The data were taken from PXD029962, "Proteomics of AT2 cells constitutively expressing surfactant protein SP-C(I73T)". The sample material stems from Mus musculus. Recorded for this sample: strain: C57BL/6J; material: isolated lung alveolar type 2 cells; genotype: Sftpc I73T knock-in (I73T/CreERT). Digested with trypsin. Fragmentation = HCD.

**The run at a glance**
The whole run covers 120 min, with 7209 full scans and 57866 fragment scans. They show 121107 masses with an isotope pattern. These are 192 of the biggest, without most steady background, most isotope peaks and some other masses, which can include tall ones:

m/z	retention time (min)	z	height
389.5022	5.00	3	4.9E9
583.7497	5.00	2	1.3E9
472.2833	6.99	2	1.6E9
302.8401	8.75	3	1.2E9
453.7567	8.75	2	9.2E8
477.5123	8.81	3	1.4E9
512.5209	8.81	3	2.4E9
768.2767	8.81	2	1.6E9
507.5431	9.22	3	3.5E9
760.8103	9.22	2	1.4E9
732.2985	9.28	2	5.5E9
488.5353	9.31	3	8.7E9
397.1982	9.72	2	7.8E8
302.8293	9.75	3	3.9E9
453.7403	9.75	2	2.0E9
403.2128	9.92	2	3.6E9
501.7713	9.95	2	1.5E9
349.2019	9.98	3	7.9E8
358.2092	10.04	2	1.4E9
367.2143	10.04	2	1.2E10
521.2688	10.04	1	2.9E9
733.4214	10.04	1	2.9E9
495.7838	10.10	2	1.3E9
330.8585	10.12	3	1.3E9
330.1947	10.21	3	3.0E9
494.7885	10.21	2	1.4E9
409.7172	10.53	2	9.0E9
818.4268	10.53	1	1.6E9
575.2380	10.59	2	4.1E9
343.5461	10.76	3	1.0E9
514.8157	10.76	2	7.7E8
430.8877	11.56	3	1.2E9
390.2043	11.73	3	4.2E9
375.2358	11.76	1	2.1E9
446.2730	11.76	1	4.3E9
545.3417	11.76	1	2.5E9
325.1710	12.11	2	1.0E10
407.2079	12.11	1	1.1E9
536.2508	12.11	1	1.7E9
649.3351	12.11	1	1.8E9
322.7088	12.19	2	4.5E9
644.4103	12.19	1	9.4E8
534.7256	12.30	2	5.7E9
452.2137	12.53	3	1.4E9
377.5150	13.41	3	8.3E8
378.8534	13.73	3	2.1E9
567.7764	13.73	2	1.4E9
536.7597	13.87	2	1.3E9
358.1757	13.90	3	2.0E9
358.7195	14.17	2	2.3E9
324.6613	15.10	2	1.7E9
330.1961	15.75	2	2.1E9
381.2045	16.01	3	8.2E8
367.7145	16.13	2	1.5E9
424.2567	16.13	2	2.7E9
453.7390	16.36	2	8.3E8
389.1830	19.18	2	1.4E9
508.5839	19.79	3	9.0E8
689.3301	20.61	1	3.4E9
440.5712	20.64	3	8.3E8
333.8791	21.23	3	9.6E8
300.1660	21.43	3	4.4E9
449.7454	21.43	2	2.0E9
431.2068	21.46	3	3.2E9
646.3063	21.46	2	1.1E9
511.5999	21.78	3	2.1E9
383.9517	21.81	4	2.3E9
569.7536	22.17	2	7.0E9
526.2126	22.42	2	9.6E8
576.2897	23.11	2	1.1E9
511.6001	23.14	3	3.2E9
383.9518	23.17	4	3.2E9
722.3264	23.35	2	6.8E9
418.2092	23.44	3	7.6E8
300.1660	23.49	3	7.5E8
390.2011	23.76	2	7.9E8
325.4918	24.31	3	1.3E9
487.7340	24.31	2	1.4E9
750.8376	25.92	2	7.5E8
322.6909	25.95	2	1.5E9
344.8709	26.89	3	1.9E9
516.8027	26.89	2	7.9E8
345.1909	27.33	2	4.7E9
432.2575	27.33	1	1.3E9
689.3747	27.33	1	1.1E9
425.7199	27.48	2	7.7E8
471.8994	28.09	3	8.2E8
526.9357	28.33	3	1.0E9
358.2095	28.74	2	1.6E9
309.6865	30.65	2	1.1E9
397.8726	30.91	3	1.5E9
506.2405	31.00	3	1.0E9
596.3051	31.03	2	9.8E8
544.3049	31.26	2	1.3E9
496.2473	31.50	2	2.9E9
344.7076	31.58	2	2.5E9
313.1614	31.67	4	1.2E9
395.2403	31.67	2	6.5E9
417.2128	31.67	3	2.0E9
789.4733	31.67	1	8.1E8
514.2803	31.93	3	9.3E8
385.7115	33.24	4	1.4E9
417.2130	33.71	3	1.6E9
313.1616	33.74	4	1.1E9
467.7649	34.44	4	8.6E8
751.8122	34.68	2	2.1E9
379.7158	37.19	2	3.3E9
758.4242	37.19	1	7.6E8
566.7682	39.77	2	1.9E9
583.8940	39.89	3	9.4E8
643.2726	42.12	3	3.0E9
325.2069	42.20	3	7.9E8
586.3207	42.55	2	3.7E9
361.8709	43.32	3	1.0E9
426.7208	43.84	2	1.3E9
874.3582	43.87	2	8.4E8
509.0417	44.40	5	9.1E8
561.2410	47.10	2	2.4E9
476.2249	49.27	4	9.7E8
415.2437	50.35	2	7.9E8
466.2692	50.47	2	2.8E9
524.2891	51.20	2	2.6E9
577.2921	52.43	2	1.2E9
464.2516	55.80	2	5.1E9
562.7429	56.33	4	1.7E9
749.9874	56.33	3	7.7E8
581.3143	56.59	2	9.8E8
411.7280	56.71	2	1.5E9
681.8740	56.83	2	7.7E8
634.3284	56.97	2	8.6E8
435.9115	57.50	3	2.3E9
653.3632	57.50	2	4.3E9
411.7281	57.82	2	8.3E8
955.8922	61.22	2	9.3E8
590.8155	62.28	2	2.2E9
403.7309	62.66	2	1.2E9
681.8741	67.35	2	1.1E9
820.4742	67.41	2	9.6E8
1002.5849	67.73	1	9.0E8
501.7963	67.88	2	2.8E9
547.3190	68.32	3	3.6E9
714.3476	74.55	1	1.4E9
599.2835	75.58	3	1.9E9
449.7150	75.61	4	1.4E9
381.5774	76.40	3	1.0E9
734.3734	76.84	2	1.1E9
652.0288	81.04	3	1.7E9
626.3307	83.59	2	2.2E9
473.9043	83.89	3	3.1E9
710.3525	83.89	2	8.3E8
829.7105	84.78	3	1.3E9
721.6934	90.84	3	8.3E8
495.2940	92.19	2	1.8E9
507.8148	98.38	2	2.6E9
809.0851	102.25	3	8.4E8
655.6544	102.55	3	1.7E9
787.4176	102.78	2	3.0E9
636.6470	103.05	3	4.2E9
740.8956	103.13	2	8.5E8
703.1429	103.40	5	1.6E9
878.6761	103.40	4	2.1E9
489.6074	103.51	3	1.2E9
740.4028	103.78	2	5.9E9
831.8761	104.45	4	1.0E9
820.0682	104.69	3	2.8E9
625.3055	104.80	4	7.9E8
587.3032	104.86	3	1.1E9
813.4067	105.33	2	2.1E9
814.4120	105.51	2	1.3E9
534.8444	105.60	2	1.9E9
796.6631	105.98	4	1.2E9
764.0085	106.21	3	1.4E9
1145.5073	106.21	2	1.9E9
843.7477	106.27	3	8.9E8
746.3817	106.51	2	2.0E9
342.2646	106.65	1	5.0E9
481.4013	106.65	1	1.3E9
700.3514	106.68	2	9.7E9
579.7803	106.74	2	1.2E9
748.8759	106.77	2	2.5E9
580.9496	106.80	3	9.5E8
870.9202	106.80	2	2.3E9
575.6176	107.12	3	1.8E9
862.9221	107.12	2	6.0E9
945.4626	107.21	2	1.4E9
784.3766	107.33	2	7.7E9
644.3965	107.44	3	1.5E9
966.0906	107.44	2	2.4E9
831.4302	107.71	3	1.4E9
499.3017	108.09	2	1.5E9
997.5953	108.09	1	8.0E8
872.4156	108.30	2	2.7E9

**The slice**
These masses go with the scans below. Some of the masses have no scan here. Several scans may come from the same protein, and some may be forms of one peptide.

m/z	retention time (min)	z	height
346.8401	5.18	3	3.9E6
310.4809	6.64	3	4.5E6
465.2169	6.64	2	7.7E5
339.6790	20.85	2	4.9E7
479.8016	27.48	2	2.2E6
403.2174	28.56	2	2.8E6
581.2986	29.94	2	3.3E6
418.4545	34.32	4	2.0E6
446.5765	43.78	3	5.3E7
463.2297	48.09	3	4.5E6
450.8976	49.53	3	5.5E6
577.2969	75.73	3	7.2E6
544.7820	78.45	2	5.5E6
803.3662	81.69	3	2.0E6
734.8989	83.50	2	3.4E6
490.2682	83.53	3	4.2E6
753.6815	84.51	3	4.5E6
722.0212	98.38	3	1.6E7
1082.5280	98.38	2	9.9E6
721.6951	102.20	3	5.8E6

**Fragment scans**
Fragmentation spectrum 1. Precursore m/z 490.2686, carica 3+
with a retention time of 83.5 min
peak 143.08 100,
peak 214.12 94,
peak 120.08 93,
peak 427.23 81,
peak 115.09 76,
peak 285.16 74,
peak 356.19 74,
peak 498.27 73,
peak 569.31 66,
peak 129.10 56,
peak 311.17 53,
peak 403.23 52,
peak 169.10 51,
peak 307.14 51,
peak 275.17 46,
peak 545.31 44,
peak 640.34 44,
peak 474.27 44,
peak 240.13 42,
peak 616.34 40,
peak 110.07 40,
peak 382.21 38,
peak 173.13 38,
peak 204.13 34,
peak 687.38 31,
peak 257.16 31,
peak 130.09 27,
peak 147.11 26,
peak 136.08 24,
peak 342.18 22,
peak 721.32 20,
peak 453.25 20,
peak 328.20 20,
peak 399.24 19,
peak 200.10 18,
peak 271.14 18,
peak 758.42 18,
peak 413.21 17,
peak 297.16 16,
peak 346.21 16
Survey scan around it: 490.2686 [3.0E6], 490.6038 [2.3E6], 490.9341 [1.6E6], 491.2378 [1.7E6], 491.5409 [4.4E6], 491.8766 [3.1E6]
Peptide: AAAAAAAAAAAAAAAGAAGK
Assignment confidence: 99%
Fragment annotation: 115.09 is a2, 129.10 is y1-H2O, 130.09 is y1-NH3, 143.08 is b2, 147.11 is y1, 200.10 is int(AAG), 204.13 is y2, 214.12 is b3, 257.16 is y3-H2O, 271.14 is int(AAAG), 275.17 is y3, 285.16 is b4, 328.20 is y4-H2O, 346.21 is y4, 356.19 is b5, 399.24 is a6, 403.23 is y5, 427.23 is b6, 474.27 is y6, 498.27 is b7, 545.31 is y7, 569.31 is b8, 616.34 is y8, 640.34 is b9, 687.38 is y9, 758.42 is y10

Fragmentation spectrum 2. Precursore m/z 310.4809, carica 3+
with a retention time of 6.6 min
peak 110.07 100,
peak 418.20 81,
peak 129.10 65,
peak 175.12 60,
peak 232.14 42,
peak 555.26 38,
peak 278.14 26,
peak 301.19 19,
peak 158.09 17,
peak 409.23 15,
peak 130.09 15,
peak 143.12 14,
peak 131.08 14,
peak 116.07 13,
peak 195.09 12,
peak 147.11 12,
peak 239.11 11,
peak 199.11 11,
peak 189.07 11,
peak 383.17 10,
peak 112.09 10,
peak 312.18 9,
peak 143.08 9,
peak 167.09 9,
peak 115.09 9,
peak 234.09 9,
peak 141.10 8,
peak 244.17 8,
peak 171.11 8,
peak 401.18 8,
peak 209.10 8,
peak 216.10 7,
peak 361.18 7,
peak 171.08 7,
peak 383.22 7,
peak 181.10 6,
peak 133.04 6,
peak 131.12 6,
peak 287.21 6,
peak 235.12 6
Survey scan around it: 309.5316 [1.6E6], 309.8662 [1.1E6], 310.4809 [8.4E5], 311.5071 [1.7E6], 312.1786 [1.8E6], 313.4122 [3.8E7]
Peptide: LC(cam)THGEGR
Assignment confidence: 99%
Fragment annotation: 110.07 is immonium H, 112.09 is immonium R-NH3, 133.04 is immonium C(cam), 158.09 is y1-NH3, 167.09 is int(HG-CO), 175.12 is y1, 181.10 is y3^2, 195.09 is int(HG), 232.14 is y2, 239.11 is int(TH), 278.14 is y5^2, 361.18 is y3, 401.18 is y4-NH3, 418.20 is y4, 555.26 is y5

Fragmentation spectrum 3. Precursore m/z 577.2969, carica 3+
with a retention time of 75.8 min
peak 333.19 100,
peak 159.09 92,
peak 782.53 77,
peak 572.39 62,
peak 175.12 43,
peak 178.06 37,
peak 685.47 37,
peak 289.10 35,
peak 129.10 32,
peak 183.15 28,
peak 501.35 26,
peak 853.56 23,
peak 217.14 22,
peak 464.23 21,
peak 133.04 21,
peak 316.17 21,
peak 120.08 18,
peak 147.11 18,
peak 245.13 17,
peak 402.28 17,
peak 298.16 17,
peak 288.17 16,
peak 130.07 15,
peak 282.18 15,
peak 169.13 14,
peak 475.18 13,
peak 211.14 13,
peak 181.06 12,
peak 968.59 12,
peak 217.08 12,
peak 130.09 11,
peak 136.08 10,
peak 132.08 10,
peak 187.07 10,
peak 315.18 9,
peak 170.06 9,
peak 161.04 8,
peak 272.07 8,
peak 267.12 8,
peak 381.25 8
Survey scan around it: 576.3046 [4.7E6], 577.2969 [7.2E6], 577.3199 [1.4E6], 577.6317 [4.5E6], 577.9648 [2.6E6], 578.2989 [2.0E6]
Peptide: C(cam)QWSEADAPLAVVKR
Assignment confidence: 99%
Fragment annotation: 133.04 is a1, 159.09 is immonium W, 175.12 is y1, 183.15 is int(PL-CO), 187.07 is int(AD), 211.14 is int(PL), 217.08 is int(SE), 272.07 is b2-NH3, 282.18 is int(APL), 289.10 is b2, 381.25 is int(PLAV), 402.28 is y3, 475.18 is b3, 501.35 is y4, 572.39 is y5, 685.47 is y6, 782.53 is y7, 853.56 is y8, 968.59 is y9

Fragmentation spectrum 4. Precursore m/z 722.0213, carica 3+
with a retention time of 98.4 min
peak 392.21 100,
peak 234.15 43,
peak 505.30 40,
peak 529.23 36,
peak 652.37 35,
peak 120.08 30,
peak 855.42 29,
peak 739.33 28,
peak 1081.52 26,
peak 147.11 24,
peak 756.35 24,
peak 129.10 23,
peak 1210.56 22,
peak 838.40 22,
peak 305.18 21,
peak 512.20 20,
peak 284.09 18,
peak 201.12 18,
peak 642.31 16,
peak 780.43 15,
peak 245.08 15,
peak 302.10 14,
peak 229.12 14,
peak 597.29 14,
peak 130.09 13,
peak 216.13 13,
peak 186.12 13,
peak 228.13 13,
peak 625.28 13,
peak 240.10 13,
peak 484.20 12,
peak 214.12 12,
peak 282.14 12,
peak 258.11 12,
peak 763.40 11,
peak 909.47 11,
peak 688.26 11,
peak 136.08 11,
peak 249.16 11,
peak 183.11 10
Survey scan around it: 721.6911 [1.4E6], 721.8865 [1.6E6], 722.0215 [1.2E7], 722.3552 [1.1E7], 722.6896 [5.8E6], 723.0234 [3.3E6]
Peptide: LGEDNINVVEGN(deam)EQFISASK
Assignment confidence: 95%
Fragment annotation: 120.08 is immonium F, 129.10 is y1-H2O, 130.09 is y1-NH3, 147.11 is y1, 183.11 is int(IS-H2O), 186.12 is int(NV-CO), 201.12 is int(IS), 214.12 is int(NV), 216.13 is y2-H2O, 228.13 is int(NI), 229.12 is int(VE), 234.15 is y2, 240.10 is int(EQ-H2O), 245.08 is int(ED), 258.11 is int(EQ), 282.14 is b3-H2O, 284.09 is int(GED-H2O), 302.10 is int(GED), 305.18 is y3, 392.21 is y4, 505.30 is y5, 512.20 is b5-NH3, 529.23 is b5, 625.28 is b6-NH3, 642.31 is b6, 652.37 is y6, 739.33 is b7-NH3, 756.35 is b7, 763.40 is y7-NH3, 780.43 is y7, 838.40 is b8-NH3, 855.42 is b8, 909.47 is y8, 1081.52 is y10, 1210.56 is y11

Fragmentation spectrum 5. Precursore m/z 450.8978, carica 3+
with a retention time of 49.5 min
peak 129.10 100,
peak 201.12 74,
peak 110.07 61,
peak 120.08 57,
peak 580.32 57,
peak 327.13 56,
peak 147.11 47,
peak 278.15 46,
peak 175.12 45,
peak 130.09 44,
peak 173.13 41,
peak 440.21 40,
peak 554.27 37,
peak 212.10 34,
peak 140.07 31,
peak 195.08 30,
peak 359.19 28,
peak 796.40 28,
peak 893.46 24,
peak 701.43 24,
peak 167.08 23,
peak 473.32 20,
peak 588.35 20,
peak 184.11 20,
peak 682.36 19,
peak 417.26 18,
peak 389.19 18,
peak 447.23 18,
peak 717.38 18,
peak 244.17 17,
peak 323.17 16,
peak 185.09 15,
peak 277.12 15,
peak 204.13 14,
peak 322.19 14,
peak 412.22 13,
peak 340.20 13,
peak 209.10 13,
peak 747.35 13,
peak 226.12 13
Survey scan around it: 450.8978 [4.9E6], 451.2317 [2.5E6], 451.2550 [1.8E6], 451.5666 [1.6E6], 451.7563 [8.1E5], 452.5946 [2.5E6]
Peptide: QTDIPNKFEMK
Assignment confidence: 99%
Fragment annotation: 120.08 is immonium F, 129.10 is y1-H2O, 130.09 is y1-NH3, 147.11 is y1, 212.10 is b2-H2O, 278.15 is y2, 327.13 is b3-H2O, 340.20 is int(PNK), 389.19 is y3-H2O, 440.21 is b4-H2O, 447.23 is y7^2, 554.27 is y4, 682.36 is y5, 747.35 is int(PNKFEM), 796.40 is y6, 893.46 is y7

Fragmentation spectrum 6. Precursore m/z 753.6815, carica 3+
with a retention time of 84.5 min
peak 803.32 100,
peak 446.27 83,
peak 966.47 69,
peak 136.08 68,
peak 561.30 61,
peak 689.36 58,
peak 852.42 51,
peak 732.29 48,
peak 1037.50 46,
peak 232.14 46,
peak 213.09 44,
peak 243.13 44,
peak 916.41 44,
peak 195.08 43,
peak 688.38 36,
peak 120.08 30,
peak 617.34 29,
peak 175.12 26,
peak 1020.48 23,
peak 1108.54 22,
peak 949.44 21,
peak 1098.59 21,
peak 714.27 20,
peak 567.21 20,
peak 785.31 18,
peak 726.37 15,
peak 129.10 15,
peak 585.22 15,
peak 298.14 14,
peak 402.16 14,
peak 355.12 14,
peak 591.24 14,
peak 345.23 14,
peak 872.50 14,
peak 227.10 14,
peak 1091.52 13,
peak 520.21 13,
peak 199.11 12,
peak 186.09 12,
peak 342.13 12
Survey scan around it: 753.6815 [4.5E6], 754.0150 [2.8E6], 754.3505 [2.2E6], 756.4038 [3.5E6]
Peptide: YMESNASQYSPEALASIQNR
Assignment confidence: 90%
Fragment annotation: 136.08 is immonium Y, 175.12 is y1, 617.34 is y5, 688.38 is y6, 872.50 is y8, 1098.59 is y10

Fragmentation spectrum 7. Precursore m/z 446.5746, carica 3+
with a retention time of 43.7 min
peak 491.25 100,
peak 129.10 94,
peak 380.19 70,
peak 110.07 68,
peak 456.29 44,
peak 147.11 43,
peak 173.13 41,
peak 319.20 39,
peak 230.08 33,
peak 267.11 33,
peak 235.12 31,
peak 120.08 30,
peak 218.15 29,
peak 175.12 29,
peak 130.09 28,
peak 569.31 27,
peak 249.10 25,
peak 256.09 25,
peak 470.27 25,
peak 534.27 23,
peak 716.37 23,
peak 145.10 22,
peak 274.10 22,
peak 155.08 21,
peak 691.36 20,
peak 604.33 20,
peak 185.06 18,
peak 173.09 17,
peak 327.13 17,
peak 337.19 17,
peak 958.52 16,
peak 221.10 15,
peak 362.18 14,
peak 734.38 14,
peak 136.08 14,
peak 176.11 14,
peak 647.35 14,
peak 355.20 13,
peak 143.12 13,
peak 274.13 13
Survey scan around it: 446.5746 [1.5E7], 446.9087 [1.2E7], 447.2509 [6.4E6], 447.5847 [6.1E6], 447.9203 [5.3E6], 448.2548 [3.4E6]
Peptide: IEHPGLSIGDTAK
Assignment confidence: 99%
Fragment annotation: 110.07 is immonium H, 129.10 is y1-H2O, 130.09 is y1-NH3, 145.10 is int(TA-CO), 147.11 is y1, 155.08 is int(PG), 173.09 is int(TA), 218.15 is y2, 235.12 is int(HP), 249.10 is int(EH-H2O), 256.09 is int(GDT-H2O), 267.11 is int(EH), 274.10 is int(GDT), 319.20 is y3, 355.20 is int(PGLS), 362.18 is b3-H2O, 380.19 is b3, 491.25 is y5, 534.27 is b5, 604.33 is y6, 647.35 is b6, 691.36 is y7, 716.37 is b7-H2O, 734.38 is b7, 958.52 is y10

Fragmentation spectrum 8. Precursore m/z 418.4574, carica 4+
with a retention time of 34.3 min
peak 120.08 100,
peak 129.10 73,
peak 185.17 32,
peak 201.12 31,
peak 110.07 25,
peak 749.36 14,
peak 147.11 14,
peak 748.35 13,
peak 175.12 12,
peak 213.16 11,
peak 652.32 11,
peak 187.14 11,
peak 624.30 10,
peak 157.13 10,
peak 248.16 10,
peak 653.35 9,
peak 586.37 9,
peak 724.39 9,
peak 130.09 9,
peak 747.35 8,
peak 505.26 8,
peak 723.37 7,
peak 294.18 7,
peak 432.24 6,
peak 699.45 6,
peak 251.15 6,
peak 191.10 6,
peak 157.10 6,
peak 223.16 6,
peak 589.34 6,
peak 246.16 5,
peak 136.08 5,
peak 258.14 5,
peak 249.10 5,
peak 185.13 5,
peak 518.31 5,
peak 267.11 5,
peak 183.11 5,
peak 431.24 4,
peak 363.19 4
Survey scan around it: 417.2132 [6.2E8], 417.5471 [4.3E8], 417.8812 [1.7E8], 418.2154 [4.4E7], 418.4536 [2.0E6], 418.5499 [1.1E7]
Peptide: not identified

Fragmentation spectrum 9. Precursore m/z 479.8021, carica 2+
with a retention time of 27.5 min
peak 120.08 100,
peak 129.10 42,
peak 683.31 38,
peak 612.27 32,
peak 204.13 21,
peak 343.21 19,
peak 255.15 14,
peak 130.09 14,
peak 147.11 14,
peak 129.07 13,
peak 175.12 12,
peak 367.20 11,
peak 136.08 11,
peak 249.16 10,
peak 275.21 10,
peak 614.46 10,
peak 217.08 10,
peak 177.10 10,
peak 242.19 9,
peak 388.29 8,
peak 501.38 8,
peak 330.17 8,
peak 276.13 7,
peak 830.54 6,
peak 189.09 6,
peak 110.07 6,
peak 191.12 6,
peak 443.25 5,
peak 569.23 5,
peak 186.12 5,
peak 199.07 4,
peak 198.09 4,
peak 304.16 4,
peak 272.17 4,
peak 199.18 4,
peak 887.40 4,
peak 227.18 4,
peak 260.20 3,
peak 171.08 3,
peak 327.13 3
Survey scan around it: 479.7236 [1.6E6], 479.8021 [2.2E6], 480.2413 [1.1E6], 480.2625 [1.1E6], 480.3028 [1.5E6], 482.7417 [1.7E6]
Peptide: GASEIILKK
Assignment confidence: 70%
Close rivals: GASEILLKK, 30%
These differ only by I and L, which have the same mass.
Fragment annotation (best match): 129.07 is b2, 129.10 is y1-H2O, 130.09 is y1-NH3, 147.11 is y1, 198.09 is b3-H2O, 275.21 is y2, 327.13 is b4-H2O, 388.29 is y3, 501.38 is y4, 614.46 is y5, 830.54 is y7

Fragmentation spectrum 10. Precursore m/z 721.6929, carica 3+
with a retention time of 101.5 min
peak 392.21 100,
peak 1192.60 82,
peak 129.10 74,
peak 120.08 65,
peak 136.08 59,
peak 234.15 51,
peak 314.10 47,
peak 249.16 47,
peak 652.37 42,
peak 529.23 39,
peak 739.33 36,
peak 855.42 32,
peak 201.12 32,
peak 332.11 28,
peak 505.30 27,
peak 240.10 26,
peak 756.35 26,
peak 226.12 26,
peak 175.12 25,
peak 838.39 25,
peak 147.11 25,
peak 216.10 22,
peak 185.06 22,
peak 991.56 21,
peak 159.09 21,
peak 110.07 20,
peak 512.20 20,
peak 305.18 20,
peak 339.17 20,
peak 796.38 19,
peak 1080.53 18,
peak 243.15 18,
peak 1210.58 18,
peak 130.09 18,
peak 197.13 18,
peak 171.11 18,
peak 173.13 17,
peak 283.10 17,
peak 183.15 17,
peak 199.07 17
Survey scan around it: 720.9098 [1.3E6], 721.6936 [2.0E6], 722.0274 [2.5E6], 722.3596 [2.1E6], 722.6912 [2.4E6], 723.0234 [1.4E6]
Against scan 4, the neutral mass is about 0.99 Da lighter. Recurring here: scan 4's b7, b8, y1, y2, y3, y4, y5 and y6. Moved by the same mass: scan 4's y10 to 1080.53.
Peptide: LGEDNINVVEGNEQFISASK
Assignment confidence: 99%
Fragment annotation: 120.08 is immonium F, 129.10 is y1-H2O, 130.09 is y1-NH3, 147.11 is y1, 171.11 is b2, 173.13 is int(IS-CO), 201.12 is int(IS), 234.15 is y2, 305.18 is y3, 392.21 is y4, 505.30 is y5, 512.20 is b5-NH3, 529.23 is b5, 652.37 is y6, 739.33 is b7-NH3, 756.35 is b7, 838.39 is b8-NH3, 855.42 is b8, 1080.53 is y10

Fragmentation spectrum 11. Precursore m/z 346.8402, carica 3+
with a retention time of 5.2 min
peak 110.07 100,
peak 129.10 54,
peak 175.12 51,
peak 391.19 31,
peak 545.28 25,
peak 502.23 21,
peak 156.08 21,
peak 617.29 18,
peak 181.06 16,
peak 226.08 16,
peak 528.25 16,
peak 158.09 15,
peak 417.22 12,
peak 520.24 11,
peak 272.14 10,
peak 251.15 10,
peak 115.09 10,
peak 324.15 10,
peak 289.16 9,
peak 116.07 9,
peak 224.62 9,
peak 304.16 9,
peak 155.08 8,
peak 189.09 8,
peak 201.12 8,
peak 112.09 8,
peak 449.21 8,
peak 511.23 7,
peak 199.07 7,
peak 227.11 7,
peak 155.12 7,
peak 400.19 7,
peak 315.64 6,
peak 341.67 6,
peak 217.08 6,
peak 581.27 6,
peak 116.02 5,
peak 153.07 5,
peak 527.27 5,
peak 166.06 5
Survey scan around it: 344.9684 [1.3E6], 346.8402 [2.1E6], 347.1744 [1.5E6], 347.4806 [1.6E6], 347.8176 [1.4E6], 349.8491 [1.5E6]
Peptide: QDLHQQNR
Assignment confidence: 90%
Fragment annotation: 110.07 is immonium H, 112.09 is immonium R-NH3, 158.09 is y1-NH3, 175.12 is y1, 226.08 is b2-H2O, 251.15 is int(LH), 272.14 is y2-NH3, 289.16 is y2, 341.67 is y5^2, 400.19 is y3-NH3, 417.22 is y3, 527.27 is y4-H2O, 528.25 is y4-NH3, 545.28 is y4

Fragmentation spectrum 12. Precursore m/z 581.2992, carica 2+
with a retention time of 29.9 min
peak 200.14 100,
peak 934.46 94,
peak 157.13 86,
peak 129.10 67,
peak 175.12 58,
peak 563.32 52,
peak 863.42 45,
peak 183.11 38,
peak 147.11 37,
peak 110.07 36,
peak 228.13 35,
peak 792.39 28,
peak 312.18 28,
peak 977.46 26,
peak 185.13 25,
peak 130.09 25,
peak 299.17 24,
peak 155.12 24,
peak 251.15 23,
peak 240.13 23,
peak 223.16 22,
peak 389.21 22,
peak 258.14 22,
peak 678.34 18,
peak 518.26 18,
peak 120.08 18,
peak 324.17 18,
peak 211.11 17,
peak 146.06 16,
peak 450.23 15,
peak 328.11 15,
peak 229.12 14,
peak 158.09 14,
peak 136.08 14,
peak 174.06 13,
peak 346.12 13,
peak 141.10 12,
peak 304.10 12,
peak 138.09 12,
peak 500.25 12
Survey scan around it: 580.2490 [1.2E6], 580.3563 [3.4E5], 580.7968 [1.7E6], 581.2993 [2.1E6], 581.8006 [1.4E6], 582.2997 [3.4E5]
Peptide: NLAANDLSTSR
Assignment confidence: 99%
Fragment annotation: 157.13 is int(LA-CO), 158.09 is y1-NH3, 175.12 is y1, 185.13 is int(LA), 200.14 is a2, 211.11 is b2-NH3, 228.13 is b2, 229.12 is int(DL), 299.17 is b3, 450.23 is y4, 563.32 is y5, 678.34 is y6, 792.39 is y7, 863.42 is y8, 934.46 is y9

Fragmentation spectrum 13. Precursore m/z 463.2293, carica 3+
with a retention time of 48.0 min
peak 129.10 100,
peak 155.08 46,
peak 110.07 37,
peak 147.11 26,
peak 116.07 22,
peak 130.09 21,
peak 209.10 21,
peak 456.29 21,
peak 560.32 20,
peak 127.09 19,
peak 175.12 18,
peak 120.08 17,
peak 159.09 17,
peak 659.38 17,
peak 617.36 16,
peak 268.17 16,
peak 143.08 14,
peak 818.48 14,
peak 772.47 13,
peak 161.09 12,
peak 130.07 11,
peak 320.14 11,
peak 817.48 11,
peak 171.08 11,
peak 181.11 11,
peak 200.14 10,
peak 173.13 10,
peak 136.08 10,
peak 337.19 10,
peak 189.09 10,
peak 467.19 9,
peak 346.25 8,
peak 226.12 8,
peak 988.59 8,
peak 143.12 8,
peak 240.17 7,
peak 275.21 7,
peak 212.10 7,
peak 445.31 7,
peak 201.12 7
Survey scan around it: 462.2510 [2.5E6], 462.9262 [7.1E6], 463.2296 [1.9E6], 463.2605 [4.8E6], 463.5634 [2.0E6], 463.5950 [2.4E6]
Peptide: HAEEWDKITMK
Assignment confidence: 90%
Fragment annotation: 110.07 is immonium H, 129.10 is y1-H2O, 130.09 is y1-NH3, 147.11 is y1, 159.09 is immonium W, 181.11 is a2, 209.10 is b2, 320.14 is b3-H2O, 467.19 is b4
Likely co-fragmented peptide: STNPGISIGDVAKK (3+, m/z 462.93): 189.09 is b2, 275.21 is y2, 346.25 is y3, 445.31 is y4, 617.36 is y6, 817.48 is y8

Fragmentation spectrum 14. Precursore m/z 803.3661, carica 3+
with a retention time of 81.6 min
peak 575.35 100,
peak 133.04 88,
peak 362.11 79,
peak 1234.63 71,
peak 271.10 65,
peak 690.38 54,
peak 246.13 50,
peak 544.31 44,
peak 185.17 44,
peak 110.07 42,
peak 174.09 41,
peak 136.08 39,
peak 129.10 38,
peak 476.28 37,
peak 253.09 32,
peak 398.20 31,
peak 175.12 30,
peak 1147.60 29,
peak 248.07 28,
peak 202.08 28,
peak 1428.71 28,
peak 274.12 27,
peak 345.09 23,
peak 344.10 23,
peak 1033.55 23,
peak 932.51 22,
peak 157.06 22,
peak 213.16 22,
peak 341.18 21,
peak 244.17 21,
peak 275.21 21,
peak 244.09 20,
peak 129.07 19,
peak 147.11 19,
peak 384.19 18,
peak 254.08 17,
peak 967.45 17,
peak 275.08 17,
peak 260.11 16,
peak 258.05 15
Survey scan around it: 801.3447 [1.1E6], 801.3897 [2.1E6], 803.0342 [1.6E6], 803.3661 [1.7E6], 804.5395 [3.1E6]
Peptide: NSC(cam)IVC(cam)NMGHSNTEIDVTSLR at M+1
Assignment confidence: 50%
Close rivals: NSC(cam)IVC(cam)N(deam)MGHSNTEIDVTSLR, 35%; something else, 15%
The 1 Da shift has two readings: isotope or deamidation.
Fragment annotation (best match): 110.07 is immonium H, 133.04 is immonium C(cam), 174.09 is a2, 175.12 is y1, 185.17 is int(IV-CO), 202.08 is b2, 213.16 is int(IV), 246.13 is int(C(cam)I-CO), 248.07 is int(SC(cam)), 260.11 is int(VC(cam)), 274.12 is int(C(cam)I), 275.08 is int(C(cam)N), 344.10 is b3-H2O, 345.09 is b3-NH3, 362.11 is b3, 476.28 is y4, 575.35 is y5, 690.38 is y6, 932.51 is y8, 1033.55 is y9, 1147.60 is y10, 1234.63 is y11, 1428.71 is y13

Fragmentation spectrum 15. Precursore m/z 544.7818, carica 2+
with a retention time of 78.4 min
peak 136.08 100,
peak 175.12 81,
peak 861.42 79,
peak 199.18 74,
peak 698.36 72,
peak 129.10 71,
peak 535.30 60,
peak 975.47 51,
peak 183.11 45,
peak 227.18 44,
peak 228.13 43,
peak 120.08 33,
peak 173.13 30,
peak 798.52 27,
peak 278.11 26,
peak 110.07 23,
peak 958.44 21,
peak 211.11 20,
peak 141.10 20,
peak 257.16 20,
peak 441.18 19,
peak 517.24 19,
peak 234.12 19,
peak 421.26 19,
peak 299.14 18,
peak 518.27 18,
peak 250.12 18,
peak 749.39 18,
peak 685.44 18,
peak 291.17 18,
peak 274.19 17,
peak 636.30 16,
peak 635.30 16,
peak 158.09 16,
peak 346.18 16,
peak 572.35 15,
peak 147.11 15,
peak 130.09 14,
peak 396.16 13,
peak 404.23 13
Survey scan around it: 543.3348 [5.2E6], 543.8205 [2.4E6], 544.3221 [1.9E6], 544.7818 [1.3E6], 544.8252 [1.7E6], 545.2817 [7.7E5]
Peptide: INYYNFVR
Assignment confidence: 99%
Fragment annotation: 120.08 is immonium F, 136.08 is immonium Y, 158.09 is y1-NH3, 175.12 is y1, 211.11 is b2-NH3, 228.13 is b2, 250.12 is int(NY-CO), 257.16 is y2-NH3, 274.19 is y2, 278.11 is int(NY), 404.23 is y3-NH3, 421.26 is y3, 441.18 is int(NYY), 518.27 is y4-NH3, 535.30 is y4, 698.36 is y5, 861.42 is y6, 958.44 is y7-NH3, 975.47 is y7

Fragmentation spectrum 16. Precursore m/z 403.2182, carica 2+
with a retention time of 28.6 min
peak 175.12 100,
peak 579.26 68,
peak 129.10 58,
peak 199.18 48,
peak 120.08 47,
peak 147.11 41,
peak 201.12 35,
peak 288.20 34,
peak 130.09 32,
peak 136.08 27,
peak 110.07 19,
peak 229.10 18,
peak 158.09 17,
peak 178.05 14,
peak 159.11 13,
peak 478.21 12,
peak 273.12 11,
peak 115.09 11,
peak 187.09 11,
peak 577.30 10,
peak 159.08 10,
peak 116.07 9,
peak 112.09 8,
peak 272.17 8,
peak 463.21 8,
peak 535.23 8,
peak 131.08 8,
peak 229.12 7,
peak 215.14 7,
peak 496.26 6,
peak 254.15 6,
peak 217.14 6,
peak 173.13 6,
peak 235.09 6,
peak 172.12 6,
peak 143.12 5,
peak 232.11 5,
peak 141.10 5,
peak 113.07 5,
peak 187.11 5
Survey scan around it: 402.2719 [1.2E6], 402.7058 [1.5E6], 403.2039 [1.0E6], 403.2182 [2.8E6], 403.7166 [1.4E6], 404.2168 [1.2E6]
Peptide: LITGMDR
Assignment confidence: 95%
Fragment annotation: 112.09 is immonium R-NH3, 158.09 is y1-NH3, 175.12 is y1, 199.18 is a2, 273.12 is y2-NH3, 478.21 is y4, 579.26 is y5

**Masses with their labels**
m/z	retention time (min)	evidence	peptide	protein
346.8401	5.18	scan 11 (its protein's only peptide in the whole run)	QDLHQQNR	Emp2 (rests on one peptide)
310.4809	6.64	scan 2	LC(cam)THGEGR	Efhc1
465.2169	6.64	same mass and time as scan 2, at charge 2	LC(cam)THGEGR	Efhc1
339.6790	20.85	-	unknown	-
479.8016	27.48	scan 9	GASEIILKK (I or L uncertain)	Atp2b1
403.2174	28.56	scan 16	LITGMDR	Fkbp10
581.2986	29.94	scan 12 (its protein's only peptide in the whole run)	NLAANDLSTSR	Nsun4 (rests on one peptide)
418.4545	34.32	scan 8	unknown	-
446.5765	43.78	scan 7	IEHPGLSIGDTAK	Hmgb2
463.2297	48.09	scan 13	HAEEWDKITMK	Maoa
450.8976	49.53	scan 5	QTDIPNKFEMK	Nedd4
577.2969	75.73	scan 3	C(cam)QWSEADAPLAVVKR	Safb (or a close relative)
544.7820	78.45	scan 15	INYYNFVR	Efhc1
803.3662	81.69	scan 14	NSC(cam)IVC(cam)NMGHSNTEIDVTSLR at M+1 (uncertain)	Ahcyl1
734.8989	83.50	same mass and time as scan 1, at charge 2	AAAAAAAAAAAAAAAGAAGK	Slc12a2
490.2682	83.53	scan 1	AAAAAAAAAAAAAAAGAAGK	Slc12a2
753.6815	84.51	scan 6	YMESNASQYSPEALASIQNR	Efhc1
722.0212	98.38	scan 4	LGEDNINVVEGN(deam)EQFISASK	PRSS1 of Bos taurus, a contaminant
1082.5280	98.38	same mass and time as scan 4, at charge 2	LGEDNINVVEGN(deam)EQFISASK	PRSS1 of Bos taurus, a contaminant
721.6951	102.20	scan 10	LGEDNINVVEGNEQFISASK	PRSS1 of Bos taurus, a contaminant

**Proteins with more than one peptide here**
- Scans 2, 6 and 15: 3 peptides of EF-hand domain-containing protein 1 (Efhc1, Q9D9T8). These scans cover residues 515-534 and 629-644 of its 648 residues.